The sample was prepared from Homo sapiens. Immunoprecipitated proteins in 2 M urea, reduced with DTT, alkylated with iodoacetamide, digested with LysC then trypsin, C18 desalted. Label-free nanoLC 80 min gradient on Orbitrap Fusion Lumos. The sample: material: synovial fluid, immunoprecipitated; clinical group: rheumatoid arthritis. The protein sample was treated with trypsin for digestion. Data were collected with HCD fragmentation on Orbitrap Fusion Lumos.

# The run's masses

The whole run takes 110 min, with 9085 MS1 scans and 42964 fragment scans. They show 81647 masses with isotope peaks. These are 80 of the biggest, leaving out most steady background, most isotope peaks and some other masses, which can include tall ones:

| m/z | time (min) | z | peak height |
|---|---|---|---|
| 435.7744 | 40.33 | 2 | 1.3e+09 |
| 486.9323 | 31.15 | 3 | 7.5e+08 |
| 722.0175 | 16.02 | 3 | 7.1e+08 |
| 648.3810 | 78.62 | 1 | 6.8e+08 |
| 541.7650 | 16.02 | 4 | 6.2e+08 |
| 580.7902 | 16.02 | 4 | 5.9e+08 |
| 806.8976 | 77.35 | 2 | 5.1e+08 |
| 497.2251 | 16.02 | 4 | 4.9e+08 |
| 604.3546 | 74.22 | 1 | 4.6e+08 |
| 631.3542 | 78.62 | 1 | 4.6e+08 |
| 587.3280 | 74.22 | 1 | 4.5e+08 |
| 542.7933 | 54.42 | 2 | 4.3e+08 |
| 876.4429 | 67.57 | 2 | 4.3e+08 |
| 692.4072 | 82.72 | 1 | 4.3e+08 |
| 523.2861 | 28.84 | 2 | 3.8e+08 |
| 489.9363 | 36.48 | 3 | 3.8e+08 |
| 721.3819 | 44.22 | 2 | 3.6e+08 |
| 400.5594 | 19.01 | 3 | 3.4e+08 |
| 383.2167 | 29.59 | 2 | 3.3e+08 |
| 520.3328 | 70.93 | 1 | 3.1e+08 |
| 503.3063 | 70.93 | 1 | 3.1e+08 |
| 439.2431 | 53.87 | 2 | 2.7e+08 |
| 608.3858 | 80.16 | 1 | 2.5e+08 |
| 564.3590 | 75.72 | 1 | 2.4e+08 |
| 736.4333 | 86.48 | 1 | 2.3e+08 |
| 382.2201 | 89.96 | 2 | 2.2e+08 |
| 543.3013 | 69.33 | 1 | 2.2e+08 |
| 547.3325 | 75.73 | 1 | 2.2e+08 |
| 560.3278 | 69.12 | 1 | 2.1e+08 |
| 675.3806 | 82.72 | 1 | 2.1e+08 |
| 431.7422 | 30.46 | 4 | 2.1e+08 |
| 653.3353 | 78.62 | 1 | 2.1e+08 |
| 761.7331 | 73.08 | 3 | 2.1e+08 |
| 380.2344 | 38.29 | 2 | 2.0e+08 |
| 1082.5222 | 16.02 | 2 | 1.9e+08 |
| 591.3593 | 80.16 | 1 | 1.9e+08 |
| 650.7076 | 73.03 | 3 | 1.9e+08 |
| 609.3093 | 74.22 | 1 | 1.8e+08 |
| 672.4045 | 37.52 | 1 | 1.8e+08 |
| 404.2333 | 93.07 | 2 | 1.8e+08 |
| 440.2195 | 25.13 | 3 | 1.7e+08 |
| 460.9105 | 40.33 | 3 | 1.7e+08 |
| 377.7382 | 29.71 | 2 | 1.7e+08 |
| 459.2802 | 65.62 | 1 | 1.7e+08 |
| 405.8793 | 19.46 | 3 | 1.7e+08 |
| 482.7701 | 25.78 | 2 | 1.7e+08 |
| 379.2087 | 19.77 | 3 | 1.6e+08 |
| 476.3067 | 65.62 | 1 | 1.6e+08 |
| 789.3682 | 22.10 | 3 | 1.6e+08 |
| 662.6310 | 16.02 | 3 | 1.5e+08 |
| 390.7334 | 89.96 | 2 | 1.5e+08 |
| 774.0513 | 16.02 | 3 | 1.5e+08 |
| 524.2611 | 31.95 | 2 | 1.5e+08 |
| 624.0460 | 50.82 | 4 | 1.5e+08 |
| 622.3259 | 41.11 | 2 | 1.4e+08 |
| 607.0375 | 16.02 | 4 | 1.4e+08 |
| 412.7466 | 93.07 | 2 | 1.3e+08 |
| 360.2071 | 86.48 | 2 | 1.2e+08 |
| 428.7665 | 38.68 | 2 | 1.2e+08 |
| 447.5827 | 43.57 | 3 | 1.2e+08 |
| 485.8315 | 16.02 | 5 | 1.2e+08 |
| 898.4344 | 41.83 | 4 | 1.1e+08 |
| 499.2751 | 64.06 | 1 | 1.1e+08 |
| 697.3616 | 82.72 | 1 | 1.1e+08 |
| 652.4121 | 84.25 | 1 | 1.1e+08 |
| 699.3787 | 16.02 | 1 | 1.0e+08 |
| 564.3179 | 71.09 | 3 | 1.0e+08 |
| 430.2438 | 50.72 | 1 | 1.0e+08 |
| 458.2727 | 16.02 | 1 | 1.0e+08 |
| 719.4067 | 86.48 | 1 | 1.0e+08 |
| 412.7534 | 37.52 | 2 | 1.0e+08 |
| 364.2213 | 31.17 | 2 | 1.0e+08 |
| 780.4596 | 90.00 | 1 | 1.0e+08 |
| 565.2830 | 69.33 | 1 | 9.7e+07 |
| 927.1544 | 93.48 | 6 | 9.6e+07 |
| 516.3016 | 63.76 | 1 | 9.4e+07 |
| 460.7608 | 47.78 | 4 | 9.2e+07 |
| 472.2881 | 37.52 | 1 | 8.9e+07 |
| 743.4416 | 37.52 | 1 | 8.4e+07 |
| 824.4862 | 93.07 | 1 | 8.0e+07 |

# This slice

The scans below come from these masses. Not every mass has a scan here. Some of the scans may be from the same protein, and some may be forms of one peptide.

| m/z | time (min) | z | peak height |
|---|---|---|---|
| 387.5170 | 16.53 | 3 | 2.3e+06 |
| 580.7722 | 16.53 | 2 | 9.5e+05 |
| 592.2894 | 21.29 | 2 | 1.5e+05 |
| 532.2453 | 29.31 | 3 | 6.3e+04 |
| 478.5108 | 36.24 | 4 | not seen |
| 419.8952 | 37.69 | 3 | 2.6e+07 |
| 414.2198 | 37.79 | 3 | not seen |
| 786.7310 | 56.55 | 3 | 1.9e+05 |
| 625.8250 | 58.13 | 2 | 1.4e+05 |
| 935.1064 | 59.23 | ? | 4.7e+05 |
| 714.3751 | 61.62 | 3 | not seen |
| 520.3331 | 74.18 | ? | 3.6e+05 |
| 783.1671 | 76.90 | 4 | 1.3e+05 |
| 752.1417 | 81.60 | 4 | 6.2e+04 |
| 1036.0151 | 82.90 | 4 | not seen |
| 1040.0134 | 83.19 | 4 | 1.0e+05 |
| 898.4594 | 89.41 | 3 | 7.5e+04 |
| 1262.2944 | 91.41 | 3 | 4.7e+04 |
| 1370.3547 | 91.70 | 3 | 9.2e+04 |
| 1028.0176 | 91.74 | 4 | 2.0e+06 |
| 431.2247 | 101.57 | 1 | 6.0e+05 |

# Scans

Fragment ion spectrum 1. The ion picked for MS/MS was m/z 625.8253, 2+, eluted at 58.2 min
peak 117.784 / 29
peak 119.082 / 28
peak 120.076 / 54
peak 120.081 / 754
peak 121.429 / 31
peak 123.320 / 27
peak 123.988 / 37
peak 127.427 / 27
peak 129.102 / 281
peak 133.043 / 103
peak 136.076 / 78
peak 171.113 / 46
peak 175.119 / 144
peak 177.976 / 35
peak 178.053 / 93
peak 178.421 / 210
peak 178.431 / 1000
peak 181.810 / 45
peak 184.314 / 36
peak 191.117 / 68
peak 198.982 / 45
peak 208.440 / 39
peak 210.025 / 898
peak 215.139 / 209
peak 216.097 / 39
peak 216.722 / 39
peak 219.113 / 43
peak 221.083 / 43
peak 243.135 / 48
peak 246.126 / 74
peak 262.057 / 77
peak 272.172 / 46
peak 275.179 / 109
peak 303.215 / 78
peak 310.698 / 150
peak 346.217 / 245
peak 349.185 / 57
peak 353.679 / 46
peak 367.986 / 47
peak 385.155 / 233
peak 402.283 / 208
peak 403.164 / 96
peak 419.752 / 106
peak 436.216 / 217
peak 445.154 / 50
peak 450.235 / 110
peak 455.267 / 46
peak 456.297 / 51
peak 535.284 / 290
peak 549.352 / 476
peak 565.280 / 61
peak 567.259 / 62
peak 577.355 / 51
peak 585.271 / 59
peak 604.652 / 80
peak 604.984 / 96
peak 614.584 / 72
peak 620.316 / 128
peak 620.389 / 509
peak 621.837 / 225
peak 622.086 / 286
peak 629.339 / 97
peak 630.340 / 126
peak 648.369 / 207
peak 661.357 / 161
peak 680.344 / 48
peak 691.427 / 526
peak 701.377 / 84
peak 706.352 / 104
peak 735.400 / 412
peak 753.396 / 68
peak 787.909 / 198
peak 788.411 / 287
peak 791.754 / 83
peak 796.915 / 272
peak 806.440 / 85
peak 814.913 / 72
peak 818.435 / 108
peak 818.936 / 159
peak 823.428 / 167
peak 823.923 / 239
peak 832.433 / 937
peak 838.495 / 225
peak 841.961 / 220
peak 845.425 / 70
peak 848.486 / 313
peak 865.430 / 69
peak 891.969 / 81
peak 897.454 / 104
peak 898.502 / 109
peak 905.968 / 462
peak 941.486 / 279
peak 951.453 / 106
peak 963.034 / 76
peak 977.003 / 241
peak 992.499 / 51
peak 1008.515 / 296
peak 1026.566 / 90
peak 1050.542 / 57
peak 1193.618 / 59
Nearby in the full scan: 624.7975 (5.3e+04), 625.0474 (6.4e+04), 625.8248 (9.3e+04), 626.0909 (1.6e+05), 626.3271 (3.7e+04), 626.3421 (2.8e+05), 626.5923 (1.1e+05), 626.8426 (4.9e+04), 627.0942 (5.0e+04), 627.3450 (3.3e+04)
Candidate peptides:
1. EIC[Carbamidomethyl]LSIVSSSR	almost certain
Source protein: Complement C1q subcomponent subunit A (C1QA, P02745)
Identified fragments: 133.04 = C(cam) immonium, 175.12 = y1, 215.14 = a2, 243.14 = b2, 349.19 = y3, 385.16 = b3-H2O, 403.16 = b3, 436.22 = y4, 535.28 = y5, 585.27 = b5-H2O, 648.37 = y6, 735.40 = y7, 848.49 = y8, 1008.52 = y9

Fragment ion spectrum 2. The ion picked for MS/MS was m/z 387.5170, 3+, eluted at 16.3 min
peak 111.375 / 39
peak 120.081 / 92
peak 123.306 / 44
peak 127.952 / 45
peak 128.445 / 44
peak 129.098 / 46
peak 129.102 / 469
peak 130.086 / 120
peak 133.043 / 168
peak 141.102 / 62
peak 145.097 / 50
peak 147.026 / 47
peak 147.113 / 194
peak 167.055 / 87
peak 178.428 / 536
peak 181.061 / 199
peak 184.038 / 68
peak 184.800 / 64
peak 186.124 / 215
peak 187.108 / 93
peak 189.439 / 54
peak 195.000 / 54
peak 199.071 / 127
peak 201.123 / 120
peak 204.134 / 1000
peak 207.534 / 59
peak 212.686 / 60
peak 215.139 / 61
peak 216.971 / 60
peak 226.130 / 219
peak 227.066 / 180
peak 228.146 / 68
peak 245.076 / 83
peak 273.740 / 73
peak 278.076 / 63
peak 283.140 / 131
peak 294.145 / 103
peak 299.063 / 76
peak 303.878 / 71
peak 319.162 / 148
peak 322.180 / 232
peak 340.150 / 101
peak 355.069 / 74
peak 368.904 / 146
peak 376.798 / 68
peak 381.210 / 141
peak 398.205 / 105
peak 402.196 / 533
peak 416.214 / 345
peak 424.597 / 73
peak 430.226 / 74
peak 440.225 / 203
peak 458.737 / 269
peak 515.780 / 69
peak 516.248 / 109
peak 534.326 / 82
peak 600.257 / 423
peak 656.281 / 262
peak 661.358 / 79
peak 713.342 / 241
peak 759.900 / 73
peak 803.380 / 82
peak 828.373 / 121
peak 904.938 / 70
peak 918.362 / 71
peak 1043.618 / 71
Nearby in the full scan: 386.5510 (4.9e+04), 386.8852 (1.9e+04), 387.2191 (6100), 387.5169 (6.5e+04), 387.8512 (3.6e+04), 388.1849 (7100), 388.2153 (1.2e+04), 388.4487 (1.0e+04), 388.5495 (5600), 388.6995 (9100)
Candidate peptides:
1. EDLC[Carbamidomethyl]RAPDGK	almost certain
Source protein: Complement C1q subcomponent subunit A (C1QA, P02745)
Identified fragments: 129.10 = y1-H2O, 130.09 = y1-NH3, 133.04 = C(cam) immonium, 147.11 = y1, 186.12 = y2-H2O, 187.11 = y2-NH3, 204.13 = y2, 227.07 = b2-H2O, 228.15 = int. RA, 245.08 = b2, 319.16 = y3, 322.18 = y6++, 340.15 = b3-H2O, 398.21 = y4-H2O, 402.20 = y7++, 416.21 = y4, 430.23 = int. LC[Carbamidomethyl]R, 440.23 = int. RAPD, 458.74 = y8++, 516.25 = y9++, 656.28 = b5-H2O, 803.38 = y7

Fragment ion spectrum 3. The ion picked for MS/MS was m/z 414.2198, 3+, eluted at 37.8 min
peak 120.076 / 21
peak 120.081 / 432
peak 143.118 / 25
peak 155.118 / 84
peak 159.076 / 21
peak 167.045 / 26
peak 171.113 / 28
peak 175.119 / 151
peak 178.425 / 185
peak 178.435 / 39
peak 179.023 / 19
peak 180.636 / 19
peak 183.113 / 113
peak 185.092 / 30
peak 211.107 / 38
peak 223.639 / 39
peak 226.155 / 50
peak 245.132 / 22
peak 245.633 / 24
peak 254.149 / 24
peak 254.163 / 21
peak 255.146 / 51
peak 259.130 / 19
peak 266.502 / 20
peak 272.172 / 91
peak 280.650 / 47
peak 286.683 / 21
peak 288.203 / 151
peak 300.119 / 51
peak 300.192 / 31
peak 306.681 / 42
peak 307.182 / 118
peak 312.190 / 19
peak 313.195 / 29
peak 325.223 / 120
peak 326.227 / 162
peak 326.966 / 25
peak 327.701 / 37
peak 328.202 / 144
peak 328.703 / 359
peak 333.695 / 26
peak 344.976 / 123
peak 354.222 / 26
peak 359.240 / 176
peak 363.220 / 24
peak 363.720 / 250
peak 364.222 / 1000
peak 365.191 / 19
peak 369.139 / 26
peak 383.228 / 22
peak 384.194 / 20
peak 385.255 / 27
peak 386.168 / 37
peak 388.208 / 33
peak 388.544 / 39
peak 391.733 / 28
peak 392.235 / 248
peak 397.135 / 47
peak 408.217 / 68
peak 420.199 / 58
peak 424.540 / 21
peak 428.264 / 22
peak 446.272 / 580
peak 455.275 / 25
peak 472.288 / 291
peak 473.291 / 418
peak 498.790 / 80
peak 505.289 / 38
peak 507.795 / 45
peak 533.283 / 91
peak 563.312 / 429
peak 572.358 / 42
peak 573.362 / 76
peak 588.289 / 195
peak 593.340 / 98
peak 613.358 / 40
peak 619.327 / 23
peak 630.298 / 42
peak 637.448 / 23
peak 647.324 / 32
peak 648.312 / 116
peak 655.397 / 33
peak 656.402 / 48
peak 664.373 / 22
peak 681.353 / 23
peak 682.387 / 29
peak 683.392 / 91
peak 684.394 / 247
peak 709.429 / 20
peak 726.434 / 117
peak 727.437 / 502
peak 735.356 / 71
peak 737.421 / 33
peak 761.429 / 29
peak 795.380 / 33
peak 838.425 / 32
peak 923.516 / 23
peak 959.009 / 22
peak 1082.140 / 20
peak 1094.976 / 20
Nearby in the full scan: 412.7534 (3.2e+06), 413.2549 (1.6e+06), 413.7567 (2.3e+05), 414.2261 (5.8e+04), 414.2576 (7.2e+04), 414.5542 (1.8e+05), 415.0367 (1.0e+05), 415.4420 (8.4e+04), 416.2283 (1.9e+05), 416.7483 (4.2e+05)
Candidate peptides:
1. DQ[Ammonia-loss]PRPAFSAIR	more likely than not
Source protein: Complement C1q subcomponent subunit A (C1QA, P02745), if the peptide is right
Identified fragments: 120.08 = F immonium, 175.12 = y1, 223.64 = y4++, 288.20 = y2, 359.24 = y3, 365.19 = int. Q[Ammonia-loss]PR, 408.22 = precursor-H2O+++, 428.26 = y4-H2O, 446.27 = y4, 498.79 = y9-H2O++, 507.80 = y9++, 563.31 = y10++, 593.34 = y5, 630.30 = b6-H2O, 648.31 = b6, 664.37 = y6, 761.43 = y7, 795.38 = b7

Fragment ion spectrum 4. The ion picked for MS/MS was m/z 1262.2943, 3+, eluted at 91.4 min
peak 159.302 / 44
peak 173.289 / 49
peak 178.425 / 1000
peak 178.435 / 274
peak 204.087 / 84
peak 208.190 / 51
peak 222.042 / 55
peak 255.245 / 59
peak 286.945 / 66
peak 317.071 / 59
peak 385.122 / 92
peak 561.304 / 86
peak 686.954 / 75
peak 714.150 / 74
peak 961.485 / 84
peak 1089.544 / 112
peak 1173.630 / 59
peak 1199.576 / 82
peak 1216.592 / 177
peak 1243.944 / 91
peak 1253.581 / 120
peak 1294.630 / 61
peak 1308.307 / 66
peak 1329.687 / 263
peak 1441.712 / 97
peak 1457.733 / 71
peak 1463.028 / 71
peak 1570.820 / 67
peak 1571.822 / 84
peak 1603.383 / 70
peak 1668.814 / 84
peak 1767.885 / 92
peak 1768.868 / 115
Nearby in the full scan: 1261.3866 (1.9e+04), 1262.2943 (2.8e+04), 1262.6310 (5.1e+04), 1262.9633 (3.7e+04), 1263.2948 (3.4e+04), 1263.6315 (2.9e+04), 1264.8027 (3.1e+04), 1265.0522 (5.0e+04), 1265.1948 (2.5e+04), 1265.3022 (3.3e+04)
Candidate peptides:
1. SLGFC[Carbamidomethyl]DTTNKGLFQVVSGGM[Oxidation]VLQLQQGDQVWVEK	highly likely
Source protein: Complement C1q subcomponent subunit A (C1QA, P02745)
Identified fragments: 561.30 = y4, 1199.58 = y10-NH3, 1216.59 = y10, 1294.63 = b12, 1329.69 = y11, 1441.71 = b27++, 1457.73 = y12, 1570.82 = y13, 1571.82 = y13 isotope, 1668.81 = b15, 1767.89 = b16

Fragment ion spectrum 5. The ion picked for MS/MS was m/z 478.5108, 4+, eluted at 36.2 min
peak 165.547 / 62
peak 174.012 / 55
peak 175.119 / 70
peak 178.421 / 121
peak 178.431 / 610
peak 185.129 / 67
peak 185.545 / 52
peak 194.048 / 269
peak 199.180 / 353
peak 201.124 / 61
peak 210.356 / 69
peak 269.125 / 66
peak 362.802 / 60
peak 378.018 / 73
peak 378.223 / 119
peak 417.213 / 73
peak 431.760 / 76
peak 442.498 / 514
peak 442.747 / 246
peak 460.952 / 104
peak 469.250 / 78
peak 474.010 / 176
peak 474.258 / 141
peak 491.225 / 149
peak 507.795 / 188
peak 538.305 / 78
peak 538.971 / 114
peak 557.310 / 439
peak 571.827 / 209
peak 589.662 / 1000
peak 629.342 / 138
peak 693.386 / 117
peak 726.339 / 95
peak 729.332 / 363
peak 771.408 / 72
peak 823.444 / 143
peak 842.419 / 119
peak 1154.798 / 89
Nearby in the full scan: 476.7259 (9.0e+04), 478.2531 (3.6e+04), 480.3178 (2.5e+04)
Candidate peptides:
1. GSPGNIKDQPRPAFSAIR	highly likely
Source protein: Complement C1q subcomponent subunit A (C1QA, P02745)
Identified fragments: 175.12 = y1, 269.13 = int. PGN, 442.50 = y16++++, 442.75 = y16++++ isotope, 474.01 = precursor-H2O++++, 474.26 = precursor-NH3++++, 507.80 = y9++, 538.31 = y14+++, 557.31 = y15+++, 571.83 = y10++, 589.66 = y16+++, 629.34 = y11++, 693.39 = y12++

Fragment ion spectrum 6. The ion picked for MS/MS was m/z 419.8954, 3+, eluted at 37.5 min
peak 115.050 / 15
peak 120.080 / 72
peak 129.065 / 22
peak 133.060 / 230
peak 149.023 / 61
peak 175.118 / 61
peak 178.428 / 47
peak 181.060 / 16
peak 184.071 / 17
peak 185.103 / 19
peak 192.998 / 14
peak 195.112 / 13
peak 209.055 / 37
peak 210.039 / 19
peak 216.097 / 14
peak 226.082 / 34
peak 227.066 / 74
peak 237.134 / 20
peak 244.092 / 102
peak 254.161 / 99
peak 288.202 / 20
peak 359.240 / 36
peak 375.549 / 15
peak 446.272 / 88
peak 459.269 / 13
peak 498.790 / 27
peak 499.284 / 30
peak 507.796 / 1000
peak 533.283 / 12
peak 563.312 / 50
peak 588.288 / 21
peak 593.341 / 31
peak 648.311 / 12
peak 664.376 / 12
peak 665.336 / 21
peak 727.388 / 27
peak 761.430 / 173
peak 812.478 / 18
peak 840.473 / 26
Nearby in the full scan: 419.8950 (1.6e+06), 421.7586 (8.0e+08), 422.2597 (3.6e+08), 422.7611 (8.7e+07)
Candidate peptides:
1. DQPRPAFSAIR	almost certain
Source protein: Complement C1q subcomponent subunit A (C1QA, P02745)
Identified fragments: 120.08 = F immonium, 175.12 = y1, 216.10 = a2, 226.08 = b2-H2O, 227.07 = b2-NH3, 244.09 = b2, 254.16 = int. PR, 288.20 = y2, 359.24 = y3, 446.27 = y4, 459.27 = y8++, 498.79 = y9-H2O++, 499.28 = y9-NH3++, 507.80 = y9++, 563.31 = y10-NH3++, 593.34 = y5, 648.31 = b6-NH3, 664.38 = y6, 665.34 = b6, 761.43 = y7

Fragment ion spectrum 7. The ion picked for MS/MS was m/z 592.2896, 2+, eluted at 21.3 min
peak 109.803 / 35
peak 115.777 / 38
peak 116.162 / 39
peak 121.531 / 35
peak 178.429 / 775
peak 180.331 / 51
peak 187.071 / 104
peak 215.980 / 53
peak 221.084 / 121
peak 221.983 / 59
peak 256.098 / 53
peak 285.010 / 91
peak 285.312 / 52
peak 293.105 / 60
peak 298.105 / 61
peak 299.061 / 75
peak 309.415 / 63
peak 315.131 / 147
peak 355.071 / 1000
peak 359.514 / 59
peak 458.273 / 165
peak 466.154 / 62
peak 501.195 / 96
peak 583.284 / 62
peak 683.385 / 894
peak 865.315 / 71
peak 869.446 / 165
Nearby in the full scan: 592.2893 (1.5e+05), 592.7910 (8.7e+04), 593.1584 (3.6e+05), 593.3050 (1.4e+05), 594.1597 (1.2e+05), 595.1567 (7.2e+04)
Candidate peptides:
1. GEQGEPGAP[Oxidation]GIR	less likely
Source protein: Complement C1q subcomponent subunit A (C1QA, P02745), if the peptide is right
Identified fragments: 187.07 = b2, 298.11 = b3-NH3, 315.13 = b3, 458.27 = y4, 501.20 = b5, 583.28 = precursor-H2O++, 683.39 = y7, 869.45 = y9

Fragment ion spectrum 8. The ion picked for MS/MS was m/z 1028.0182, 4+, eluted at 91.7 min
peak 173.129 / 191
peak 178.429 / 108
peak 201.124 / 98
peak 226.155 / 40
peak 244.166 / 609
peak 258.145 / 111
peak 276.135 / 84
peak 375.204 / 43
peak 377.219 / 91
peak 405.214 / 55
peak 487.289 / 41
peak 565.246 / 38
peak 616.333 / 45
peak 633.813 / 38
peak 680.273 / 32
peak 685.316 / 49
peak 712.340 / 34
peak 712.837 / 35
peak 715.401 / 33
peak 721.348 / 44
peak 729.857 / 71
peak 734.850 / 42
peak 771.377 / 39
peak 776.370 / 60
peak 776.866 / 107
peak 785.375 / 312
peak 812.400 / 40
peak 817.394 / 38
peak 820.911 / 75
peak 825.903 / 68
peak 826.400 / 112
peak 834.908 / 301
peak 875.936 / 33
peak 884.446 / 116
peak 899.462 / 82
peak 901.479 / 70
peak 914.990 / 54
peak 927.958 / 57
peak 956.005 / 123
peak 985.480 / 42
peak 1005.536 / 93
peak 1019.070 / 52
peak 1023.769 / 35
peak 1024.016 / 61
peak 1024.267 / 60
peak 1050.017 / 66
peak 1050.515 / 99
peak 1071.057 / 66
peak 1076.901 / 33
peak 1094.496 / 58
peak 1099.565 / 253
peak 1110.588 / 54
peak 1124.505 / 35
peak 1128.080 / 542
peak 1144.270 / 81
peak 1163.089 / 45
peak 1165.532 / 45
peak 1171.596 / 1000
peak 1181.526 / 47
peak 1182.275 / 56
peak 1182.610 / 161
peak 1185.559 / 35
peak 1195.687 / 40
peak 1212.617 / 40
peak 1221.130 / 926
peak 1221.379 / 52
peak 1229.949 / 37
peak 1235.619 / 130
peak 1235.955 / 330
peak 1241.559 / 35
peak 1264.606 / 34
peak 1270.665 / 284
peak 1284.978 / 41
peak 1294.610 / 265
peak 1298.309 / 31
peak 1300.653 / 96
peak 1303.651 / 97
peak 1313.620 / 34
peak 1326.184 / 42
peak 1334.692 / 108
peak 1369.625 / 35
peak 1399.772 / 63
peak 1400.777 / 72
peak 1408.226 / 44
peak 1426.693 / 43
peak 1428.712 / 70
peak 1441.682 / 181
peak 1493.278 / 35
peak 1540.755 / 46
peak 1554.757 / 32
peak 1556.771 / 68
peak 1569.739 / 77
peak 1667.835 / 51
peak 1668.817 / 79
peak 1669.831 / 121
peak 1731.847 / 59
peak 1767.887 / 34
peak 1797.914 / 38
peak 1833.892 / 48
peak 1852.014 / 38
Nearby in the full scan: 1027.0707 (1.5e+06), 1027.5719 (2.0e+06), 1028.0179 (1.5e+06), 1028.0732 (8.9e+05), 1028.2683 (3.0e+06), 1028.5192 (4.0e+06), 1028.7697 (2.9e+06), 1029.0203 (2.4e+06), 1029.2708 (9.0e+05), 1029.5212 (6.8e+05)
Against scan 4, this peptide measures about 324.18 Da heavier. Recurring here: that scan's b12, b15 and b16.
Candidate peptides:
1. SLGFC[Carbamidomethyl]DTTNKGLFQVVSGGMVLQLQQGDQVWVEKDPK	almost certain
Source protein: Complement C1q subcomponent subunit A (C1QA, P02745)
Identified fragments: 173.13 = a2, 201.12 = b2, 226.16 = y2-H2O, 244.17 = y2, 258.15 = b3, 276.14 = int. FQ, 375.20 = int. FQV, 377.22 = a4, 405.21 = b4, 487.29 = y4, 565.25 = b5, 616.33 = y5, 680.27 = b6, 712.34 = b13-H2O++, 712.84 = b13-NH3++, 715.40 = y6, 721.35 = b13++, 776.37 = b14-H2O++, 776.87 = b14-NH3++, 785.38 = b14++, 825.90 = b15-H2O++, 826.40 = b15-NH3++, 834.91 = b15++, 875.94 = b16-NH3++, 884.45 = b16++, 899.46 = y15++, 901.48 = y7, 927.96 = b17++, 956.01 = y16++, 1005.54 = y17++, 1023.77 = precursor-NH3++++, 1024.02 = precursor-NH3++++ isotope, 1024.27 = precursor-NH3++++ 2nd isotope, 1071.06 = y18++, 1099.57 = y19++, 1110.59 = y9-H2O, 1124.51 = b10, 1128.08 = y20++, 1163.09 = y21-NH3++, 1171.60 = y21++, 1181.53 = b11, 1182.28 = y32+++, 1182.61 = y32+++ isotope, 1212.62 = y22-NH3++, 1221.13 = y22++, 1235.62 = y33+++, 1235.96 = y33+++ isotope, 1270.67 = y23++, 1294.61 = b12, 1300.65 = y11, 1303.65 = y35+++, 1326.18 = y24-NH3++, 1334.69 = y24++, 1408.23 = y25++, 1428.71 = y12, 1441.68 = b13, 1493.28 = y27++, 1556.77 = y13, 1569.74 = b14, 1668.82 = b15, 1669.83 = b15 isotope, 1767.89 = b16, 1797.91 = y15

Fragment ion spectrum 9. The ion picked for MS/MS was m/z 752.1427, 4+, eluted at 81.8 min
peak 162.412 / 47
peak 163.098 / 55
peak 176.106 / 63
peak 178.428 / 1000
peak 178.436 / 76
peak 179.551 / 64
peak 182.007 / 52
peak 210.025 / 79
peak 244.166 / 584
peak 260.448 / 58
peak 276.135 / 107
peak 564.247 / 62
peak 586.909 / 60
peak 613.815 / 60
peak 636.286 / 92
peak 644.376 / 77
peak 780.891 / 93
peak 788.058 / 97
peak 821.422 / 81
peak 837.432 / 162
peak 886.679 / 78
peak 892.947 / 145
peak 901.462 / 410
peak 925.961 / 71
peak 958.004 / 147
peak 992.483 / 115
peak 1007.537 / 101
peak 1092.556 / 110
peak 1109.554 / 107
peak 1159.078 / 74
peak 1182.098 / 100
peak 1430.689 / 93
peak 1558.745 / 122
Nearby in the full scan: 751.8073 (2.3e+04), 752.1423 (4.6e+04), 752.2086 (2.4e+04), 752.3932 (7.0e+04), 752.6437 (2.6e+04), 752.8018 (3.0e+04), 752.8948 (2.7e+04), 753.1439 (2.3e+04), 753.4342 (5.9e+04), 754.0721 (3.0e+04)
Candidate peptides:
1. GLFQVVSGGM[Oxidation]VLQLQQGDQVW[Trp->Kynurenin]VEKDPK	less likely
Source protein: Complement C1q subcomponent subunit A (C1QA, P02745), if the peptide is right
Identified fragments: 163.10 = y4+++, 244.17 = y2, 276.14 = int. FQ, 644.38 = b6, 780.89 = y13++, 788.06 = y21+++, 837.43 = y14++, 892.95 = y15-NH3++, 901.46 = y15++, 958.00 = y16++, 992.48 = b10, 1007.54 = y17++, 1109.55 = y19++

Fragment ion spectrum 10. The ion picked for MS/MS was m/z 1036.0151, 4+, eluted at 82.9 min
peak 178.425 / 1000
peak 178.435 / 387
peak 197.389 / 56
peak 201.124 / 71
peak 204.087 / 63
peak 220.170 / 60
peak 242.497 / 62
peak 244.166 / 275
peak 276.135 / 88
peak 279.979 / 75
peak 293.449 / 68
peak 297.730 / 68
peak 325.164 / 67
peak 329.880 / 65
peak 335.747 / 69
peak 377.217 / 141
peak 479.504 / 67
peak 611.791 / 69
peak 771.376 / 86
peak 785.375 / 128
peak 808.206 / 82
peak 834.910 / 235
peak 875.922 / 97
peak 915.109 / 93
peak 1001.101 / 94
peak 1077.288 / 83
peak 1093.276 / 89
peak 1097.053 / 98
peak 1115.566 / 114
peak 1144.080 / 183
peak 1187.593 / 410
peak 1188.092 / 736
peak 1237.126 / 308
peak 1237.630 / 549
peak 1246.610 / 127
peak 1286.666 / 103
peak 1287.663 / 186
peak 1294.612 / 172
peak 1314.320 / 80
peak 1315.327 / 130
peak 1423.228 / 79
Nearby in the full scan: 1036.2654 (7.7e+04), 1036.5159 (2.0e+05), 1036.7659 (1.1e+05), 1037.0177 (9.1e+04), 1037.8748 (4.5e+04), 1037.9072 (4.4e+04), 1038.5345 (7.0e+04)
Candidate peptides:
1. SLGFC[Carbamidomethyl]DTTNKGLFQVVSGGMVLQLQQGDQVW[Dioxidation]VEKDPK	less likely
2. SLGFC[Carbamidomethyl]DTTNKGLFQVVSGGM[Dioxidation]VLQLQQGDQVWVEKDPK	less likely
The site of the modification is ambiguous.
Source protein: Complement C1q subcomponent subunit A (C1QA, P02745), if the peptide is right
Identified fragments (top candidate): 201.12 = b2, 244.17 = y2, 785.38 = b14++, 834.91 = b15++, 875.92 = b16-NH3++, 1115.57 = y19++, 1144.08 = y20++, 1187.59 = y21++, 1188.09 = y21++ isotope, 1237.13 = y22++, 1237.63 = y22++ isotope, 1286.67 = y23++, 1294.61 = b12, 1314.32 = y35+++

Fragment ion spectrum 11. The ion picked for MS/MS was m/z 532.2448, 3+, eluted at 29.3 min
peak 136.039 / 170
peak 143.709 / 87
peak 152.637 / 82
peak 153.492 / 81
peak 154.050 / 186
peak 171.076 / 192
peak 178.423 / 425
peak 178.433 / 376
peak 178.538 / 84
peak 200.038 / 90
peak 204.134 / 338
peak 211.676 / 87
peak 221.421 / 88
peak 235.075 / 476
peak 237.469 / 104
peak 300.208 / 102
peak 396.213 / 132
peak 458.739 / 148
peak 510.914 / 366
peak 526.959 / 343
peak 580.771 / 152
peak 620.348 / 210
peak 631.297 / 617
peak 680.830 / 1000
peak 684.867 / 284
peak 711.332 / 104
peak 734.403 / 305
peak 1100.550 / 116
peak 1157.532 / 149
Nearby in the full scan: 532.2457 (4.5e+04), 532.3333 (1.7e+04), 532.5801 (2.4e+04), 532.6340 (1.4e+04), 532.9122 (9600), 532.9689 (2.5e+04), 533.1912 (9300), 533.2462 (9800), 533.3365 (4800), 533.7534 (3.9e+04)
Candidate peptides:
1. SM[Oxidation]VTEDLC[Carbamidomethyl]RAPDGK	highly likely
Source protein: Complement C1q subcomponent subunit A (C1QA, P02745)
Identified fragments: 171.08 = b2-CH4SO, 204.13 = y2, 235.08 = b2, 458.74 = y8++, 510.91 = precursor-CH4SO+++, 580.77 = y10++, 631.30 = y11++, 680.83 = y12++

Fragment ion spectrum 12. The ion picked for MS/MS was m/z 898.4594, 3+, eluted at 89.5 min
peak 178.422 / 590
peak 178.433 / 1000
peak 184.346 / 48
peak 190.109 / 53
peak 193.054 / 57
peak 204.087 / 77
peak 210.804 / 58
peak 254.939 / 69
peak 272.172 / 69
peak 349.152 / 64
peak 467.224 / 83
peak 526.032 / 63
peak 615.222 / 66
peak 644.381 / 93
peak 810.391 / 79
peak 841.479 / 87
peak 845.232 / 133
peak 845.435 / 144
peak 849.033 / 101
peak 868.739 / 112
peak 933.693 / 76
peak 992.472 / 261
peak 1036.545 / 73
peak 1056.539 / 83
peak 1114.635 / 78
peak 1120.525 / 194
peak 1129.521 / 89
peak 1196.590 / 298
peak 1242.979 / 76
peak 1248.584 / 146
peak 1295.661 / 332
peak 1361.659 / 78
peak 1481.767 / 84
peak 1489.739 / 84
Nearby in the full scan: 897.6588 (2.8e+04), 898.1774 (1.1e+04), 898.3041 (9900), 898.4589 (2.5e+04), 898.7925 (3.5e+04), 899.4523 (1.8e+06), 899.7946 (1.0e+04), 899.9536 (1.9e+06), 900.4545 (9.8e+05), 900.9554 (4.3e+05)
Candidate peptides:
1. GLFQVVSGGM[Oxidation]VLQLQQGDQVW[Dioxidation]VEK	less likely
Source protein: Complement C1q subcomponent subunit A (C1QA, P02745), if the peptide is right
Identified fragments: 644.38 = b6, 845.44 = b9, 992.47 = b10, 1120.53 = y9, 1248.58 = y10, 1361.66 = y11, 1489.74 = y12

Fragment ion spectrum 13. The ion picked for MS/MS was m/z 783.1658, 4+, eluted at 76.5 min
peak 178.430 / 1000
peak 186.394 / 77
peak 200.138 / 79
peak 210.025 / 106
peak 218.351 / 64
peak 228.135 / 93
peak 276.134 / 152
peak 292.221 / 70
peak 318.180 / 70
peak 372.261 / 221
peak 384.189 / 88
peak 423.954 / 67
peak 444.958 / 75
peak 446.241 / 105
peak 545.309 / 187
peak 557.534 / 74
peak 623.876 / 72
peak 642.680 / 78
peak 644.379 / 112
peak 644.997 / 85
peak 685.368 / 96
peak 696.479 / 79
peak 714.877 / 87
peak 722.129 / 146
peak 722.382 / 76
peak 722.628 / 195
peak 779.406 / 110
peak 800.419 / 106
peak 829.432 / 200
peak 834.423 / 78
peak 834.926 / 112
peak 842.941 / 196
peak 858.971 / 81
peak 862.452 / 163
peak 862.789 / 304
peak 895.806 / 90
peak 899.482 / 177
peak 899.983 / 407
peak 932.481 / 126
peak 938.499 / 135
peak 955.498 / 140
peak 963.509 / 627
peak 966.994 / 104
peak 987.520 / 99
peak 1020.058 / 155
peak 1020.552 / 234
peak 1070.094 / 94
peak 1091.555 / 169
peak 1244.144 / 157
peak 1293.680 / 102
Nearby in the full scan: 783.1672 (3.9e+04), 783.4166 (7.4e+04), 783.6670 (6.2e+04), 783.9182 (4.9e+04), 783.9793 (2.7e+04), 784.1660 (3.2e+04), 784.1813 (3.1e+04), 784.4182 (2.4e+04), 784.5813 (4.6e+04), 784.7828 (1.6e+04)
Candidate peptides:
1. GLFQVVSGGM[Oxidation]VLQLQQGDQVWVEKDPKK	highly likely
Source protein: Complement C1q subcomponent subunit A (C1QA, P02745)
Identified fragments: 318.18 = b3, 372.26 = y3, 446.24 = b4, 545.31 = b5, 642.68 = y16+++, 644.38 = b6, 714.88 = y12++, 800.42 = y21+++, 829.43 = y22+++, 834.42 = y14-NH3++, 834.93 = y14-NH3++ isotope, 842.94 = y14++, 862.45 = y23+++, 862.79 = y23+++ isotope, 899.48 = y15++, 963.51 = y16++, 1020.06 = y17++, 1020.55 = y17++ isotope, 1091.56 = b11

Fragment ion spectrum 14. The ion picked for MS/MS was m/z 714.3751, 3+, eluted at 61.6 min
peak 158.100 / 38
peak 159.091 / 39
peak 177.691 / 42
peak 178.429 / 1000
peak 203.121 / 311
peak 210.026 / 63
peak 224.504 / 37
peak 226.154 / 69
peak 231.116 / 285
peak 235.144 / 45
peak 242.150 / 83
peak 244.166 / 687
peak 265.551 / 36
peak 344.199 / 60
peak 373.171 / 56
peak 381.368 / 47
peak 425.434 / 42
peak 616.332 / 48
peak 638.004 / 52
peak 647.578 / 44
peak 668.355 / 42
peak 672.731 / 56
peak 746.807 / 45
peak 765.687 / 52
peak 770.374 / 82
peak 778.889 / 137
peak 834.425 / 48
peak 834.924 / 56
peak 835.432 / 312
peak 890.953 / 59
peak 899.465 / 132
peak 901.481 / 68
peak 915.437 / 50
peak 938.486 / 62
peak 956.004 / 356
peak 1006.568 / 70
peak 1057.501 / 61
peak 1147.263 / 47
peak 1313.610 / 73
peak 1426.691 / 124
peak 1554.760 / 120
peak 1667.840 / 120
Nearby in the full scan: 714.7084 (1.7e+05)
Relative to scan 8, this peptide measures about 1967.94 Da lighter. The peaks in common include scan 8's y2, y5, y7, y15++ and y16++.
Candidate peptides:
1. MVLQLQQGDQVWVEKDPK	highly likely
Source protein: Complement C1q subcomponent subunit A (C1QA, P02745)
Identified fragments: 159.09 = W immonium, 203.12 = a2, 226.15 = y2-H2O, 231.12 = b2, 235.14 = y4-H2O++, 242.15 = int. LQ, 244.17 = y2, 344.20 = b3, 373.17 = int. EKD, 616.33 = y5, 770.37 = y13-NH3++, 778.89 = y13++, 835.43 = y14++, 890.95 = y15-NH3++, 899.47 = y15++, 901.48 = y7, 956.00 = y16++

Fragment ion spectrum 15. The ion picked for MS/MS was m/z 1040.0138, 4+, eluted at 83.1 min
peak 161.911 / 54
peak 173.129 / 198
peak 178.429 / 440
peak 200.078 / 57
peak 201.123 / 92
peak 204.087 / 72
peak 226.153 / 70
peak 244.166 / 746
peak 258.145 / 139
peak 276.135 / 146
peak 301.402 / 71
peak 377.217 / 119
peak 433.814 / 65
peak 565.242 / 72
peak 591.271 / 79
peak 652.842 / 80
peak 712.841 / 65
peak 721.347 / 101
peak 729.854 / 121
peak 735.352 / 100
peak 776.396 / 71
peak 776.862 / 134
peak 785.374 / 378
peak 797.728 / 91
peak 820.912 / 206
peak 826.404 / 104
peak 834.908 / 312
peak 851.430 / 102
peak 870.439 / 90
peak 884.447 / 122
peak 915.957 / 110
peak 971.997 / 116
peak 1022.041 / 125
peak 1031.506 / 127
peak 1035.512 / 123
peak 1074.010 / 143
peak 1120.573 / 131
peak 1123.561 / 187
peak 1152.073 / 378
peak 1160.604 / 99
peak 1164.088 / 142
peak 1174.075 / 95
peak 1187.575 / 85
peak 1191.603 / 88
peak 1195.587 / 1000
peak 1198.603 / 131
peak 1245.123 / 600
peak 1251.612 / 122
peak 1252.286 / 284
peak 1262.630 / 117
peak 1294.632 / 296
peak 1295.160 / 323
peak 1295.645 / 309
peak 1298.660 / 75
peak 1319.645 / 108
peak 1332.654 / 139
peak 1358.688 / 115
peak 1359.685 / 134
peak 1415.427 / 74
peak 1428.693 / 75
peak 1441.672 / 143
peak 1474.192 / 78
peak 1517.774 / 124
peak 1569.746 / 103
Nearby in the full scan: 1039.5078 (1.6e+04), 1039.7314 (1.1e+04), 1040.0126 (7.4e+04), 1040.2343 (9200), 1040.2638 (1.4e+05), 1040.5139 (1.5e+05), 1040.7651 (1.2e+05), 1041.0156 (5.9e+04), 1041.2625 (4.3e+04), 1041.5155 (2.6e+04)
Candidate peptides:
1. SLGFC[Carbamidomethyl]DTTNKGLFQVVSGGM[Oxidation]VLQLQQGDQVW[Dioxidation]VEKDPK	less likely
Source protein: Complement C1q subcomponent subunit A (C1QA, P02745), if the peptide is right
Identified fragments: 173.13 = a2, 201.12 = b2, 244.17 = y2, 258.15 = b3, 276.14 = int. FQ, 565.24 = b5, 591.27 = b11++, 712.84 = b13-NH3++, 721.35 = b13++, 776.86 = b14-NH3++, 785.37 = b14++, 826.40 = b15-NH3++, 834.91 = b15++, 851.43 = y14++, 884.45 = b16++, 972.00 = y16++, 1035.51 = precursor-H2O++++, 1123.56 = y19++, 1152.07 = y20++, 1160.60 = y9, 1195.59 = y21++, 1245.12 = y22++, 1251.61 = y33+++, 1294.63 = b12, 1295.65 = b12 isotope, 1319.65 = y35+++, 1332.65 = y11, 1358.69 = y24++, 1441.67 = b13, 1569.75 = b14

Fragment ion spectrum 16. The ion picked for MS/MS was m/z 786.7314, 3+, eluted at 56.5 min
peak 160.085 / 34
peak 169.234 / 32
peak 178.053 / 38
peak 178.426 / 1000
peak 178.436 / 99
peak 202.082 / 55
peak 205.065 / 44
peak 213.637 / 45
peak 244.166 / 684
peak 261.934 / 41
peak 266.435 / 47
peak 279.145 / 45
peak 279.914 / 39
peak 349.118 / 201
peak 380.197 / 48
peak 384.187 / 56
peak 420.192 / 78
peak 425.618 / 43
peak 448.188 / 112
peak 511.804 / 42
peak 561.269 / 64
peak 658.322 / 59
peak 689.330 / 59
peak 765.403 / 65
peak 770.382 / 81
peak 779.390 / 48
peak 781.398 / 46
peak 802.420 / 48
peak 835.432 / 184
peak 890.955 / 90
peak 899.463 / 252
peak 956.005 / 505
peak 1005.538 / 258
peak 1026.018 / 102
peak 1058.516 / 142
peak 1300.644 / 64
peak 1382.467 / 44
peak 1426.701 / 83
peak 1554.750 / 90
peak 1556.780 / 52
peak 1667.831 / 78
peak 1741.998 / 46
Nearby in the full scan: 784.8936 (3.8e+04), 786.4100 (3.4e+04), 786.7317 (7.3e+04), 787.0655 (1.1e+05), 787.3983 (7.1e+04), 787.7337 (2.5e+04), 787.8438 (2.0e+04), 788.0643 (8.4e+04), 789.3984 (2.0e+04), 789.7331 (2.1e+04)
Compared with scan 14, this peptide measures about 217.07 Da heavier. The peaks in common include that scan's y2, y14++, y15++ and y16++. Moved by the same mass: that scan's b2 to 448.19 (b5 here), b3 to 561.27 (b6 here).
Candidate peptides:
1. SGGM[Oxidation]VLQLQQGDQVWVEKDPK	highly likely
Source protein: Complement C1q subcomponent subunit A (C1QA, P02745)
Identified fragments: 202.08 = b3, 205.07 = int. GM[Oxidation], 244.17 = y2, 349.12 = b4, 384.19 = b5-CH4SO, 420.19 = a5, 448.19 = b5, 561.27 = b6, 689.33 = b7, 765.40 = precursor-CH4SO+++, 770.38 = y13-NH3++, 802.42 = b8, 835.43 = y14++, 890.96 = y15-NH3++, 899.46 = y15++, 956.01 = y16++, 1005.54 = y17++, 1300.64 = y11, 1556.78 = y13

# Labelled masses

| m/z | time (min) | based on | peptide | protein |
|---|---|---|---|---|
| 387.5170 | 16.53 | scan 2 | EDLC[Carbamidomethyl]RAPDGK | C1QA |
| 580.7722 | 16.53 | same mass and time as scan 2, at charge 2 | EDLC[Carbamidomethyl]RAPDGK | C1QA |
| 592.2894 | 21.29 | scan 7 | GEQGEPGAP[Oxidation]GIR (only a guess) | C1QA, if the peptide is right |
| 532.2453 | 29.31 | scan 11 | SM[Oxidation]VTEDLC[Carbamidomethyl]RAPDGK | C1QA |
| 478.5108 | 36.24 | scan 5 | GSPGNIKDQPRPAFSAIR | C1QA |
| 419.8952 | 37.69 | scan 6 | DQPRPAFSAIR | C1QA |
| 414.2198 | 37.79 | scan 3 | DQ[Ammonia-loss]PRPAFSAIR (uncertain) | C1QA, if the peptide is right |
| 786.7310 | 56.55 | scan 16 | SGGM[Oxidation]VLQLQQGDQVWVEKDPK | C1QA |
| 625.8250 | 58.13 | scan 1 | EIC[Carbamidomethyl]LSIVSSSR | C1QA |
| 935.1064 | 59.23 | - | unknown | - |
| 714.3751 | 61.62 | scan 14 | MVLQLQQGDQVWVEKDPK | C1QA |
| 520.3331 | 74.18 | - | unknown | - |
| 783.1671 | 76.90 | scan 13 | GLFQVVSGGM[Oxidation]VLQLQQGDQVWVEKDPKK | C1QA |
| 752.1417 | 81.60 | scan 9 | GLFQVVSGGM[Oxidation]VLQLQQGDQVW[Trp->Kynurenin]VEKDPK (only a guess) | C1QA, if the peptide is right |
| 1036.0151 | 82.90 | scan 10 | SLGFC[Carbamidomethyl]DTTNKGLFQVVSGGMVLQLQQGDQVW[Dioxidation]VEKDPK (only a guess) | C1QA, if the peptide is right |
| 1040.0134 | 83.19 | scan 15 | SLGFC[Carbamidomethyl]DTTNKGLFQVVSGGM[Oxidation]VLQLQQGDQVW[Dioxidation]VEKDPK (only a guess) | C1QA, if the peptide is right |
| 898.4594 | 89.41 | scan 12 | GLFQVVSGGM[Oxidation]VLQLQQGDQVW[Dioxidation]VEK (only a guess) | C1QA, if the peptide is right |
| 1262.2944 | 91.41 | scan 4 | SLGFC[Carbamidomethyl]DTTNKGLFQVVSGGM[Oxidation]VLQLQQGDQVWVEK | C1QA |
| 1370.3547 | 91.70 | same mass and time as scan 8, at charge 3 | SLGFC[Carbamidomethyl]DTTNKGLFQVVSGGMVLQLQQGDQVWVEKDPK | C1QA |
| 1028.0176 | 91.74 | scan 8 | SLGFC[Carbamidomethyl]DTTNKGLFQVVSGGMVLQLQQGDQVWVEKDPK | C1QA |
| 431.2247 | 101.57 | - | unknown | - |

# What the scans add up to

- Scans 1, 2, 4, 5, 6, 8, 11, 13, 14 and 16: 10 peptides of Complement C1q subcomponent subunit A (C1QA, P02745). These scans cover residues 19-32, 104-121, 170-180 and 186-223 of its 245 residues. Scans 3, 7, 9, 10, 12 and 15 may belong here too.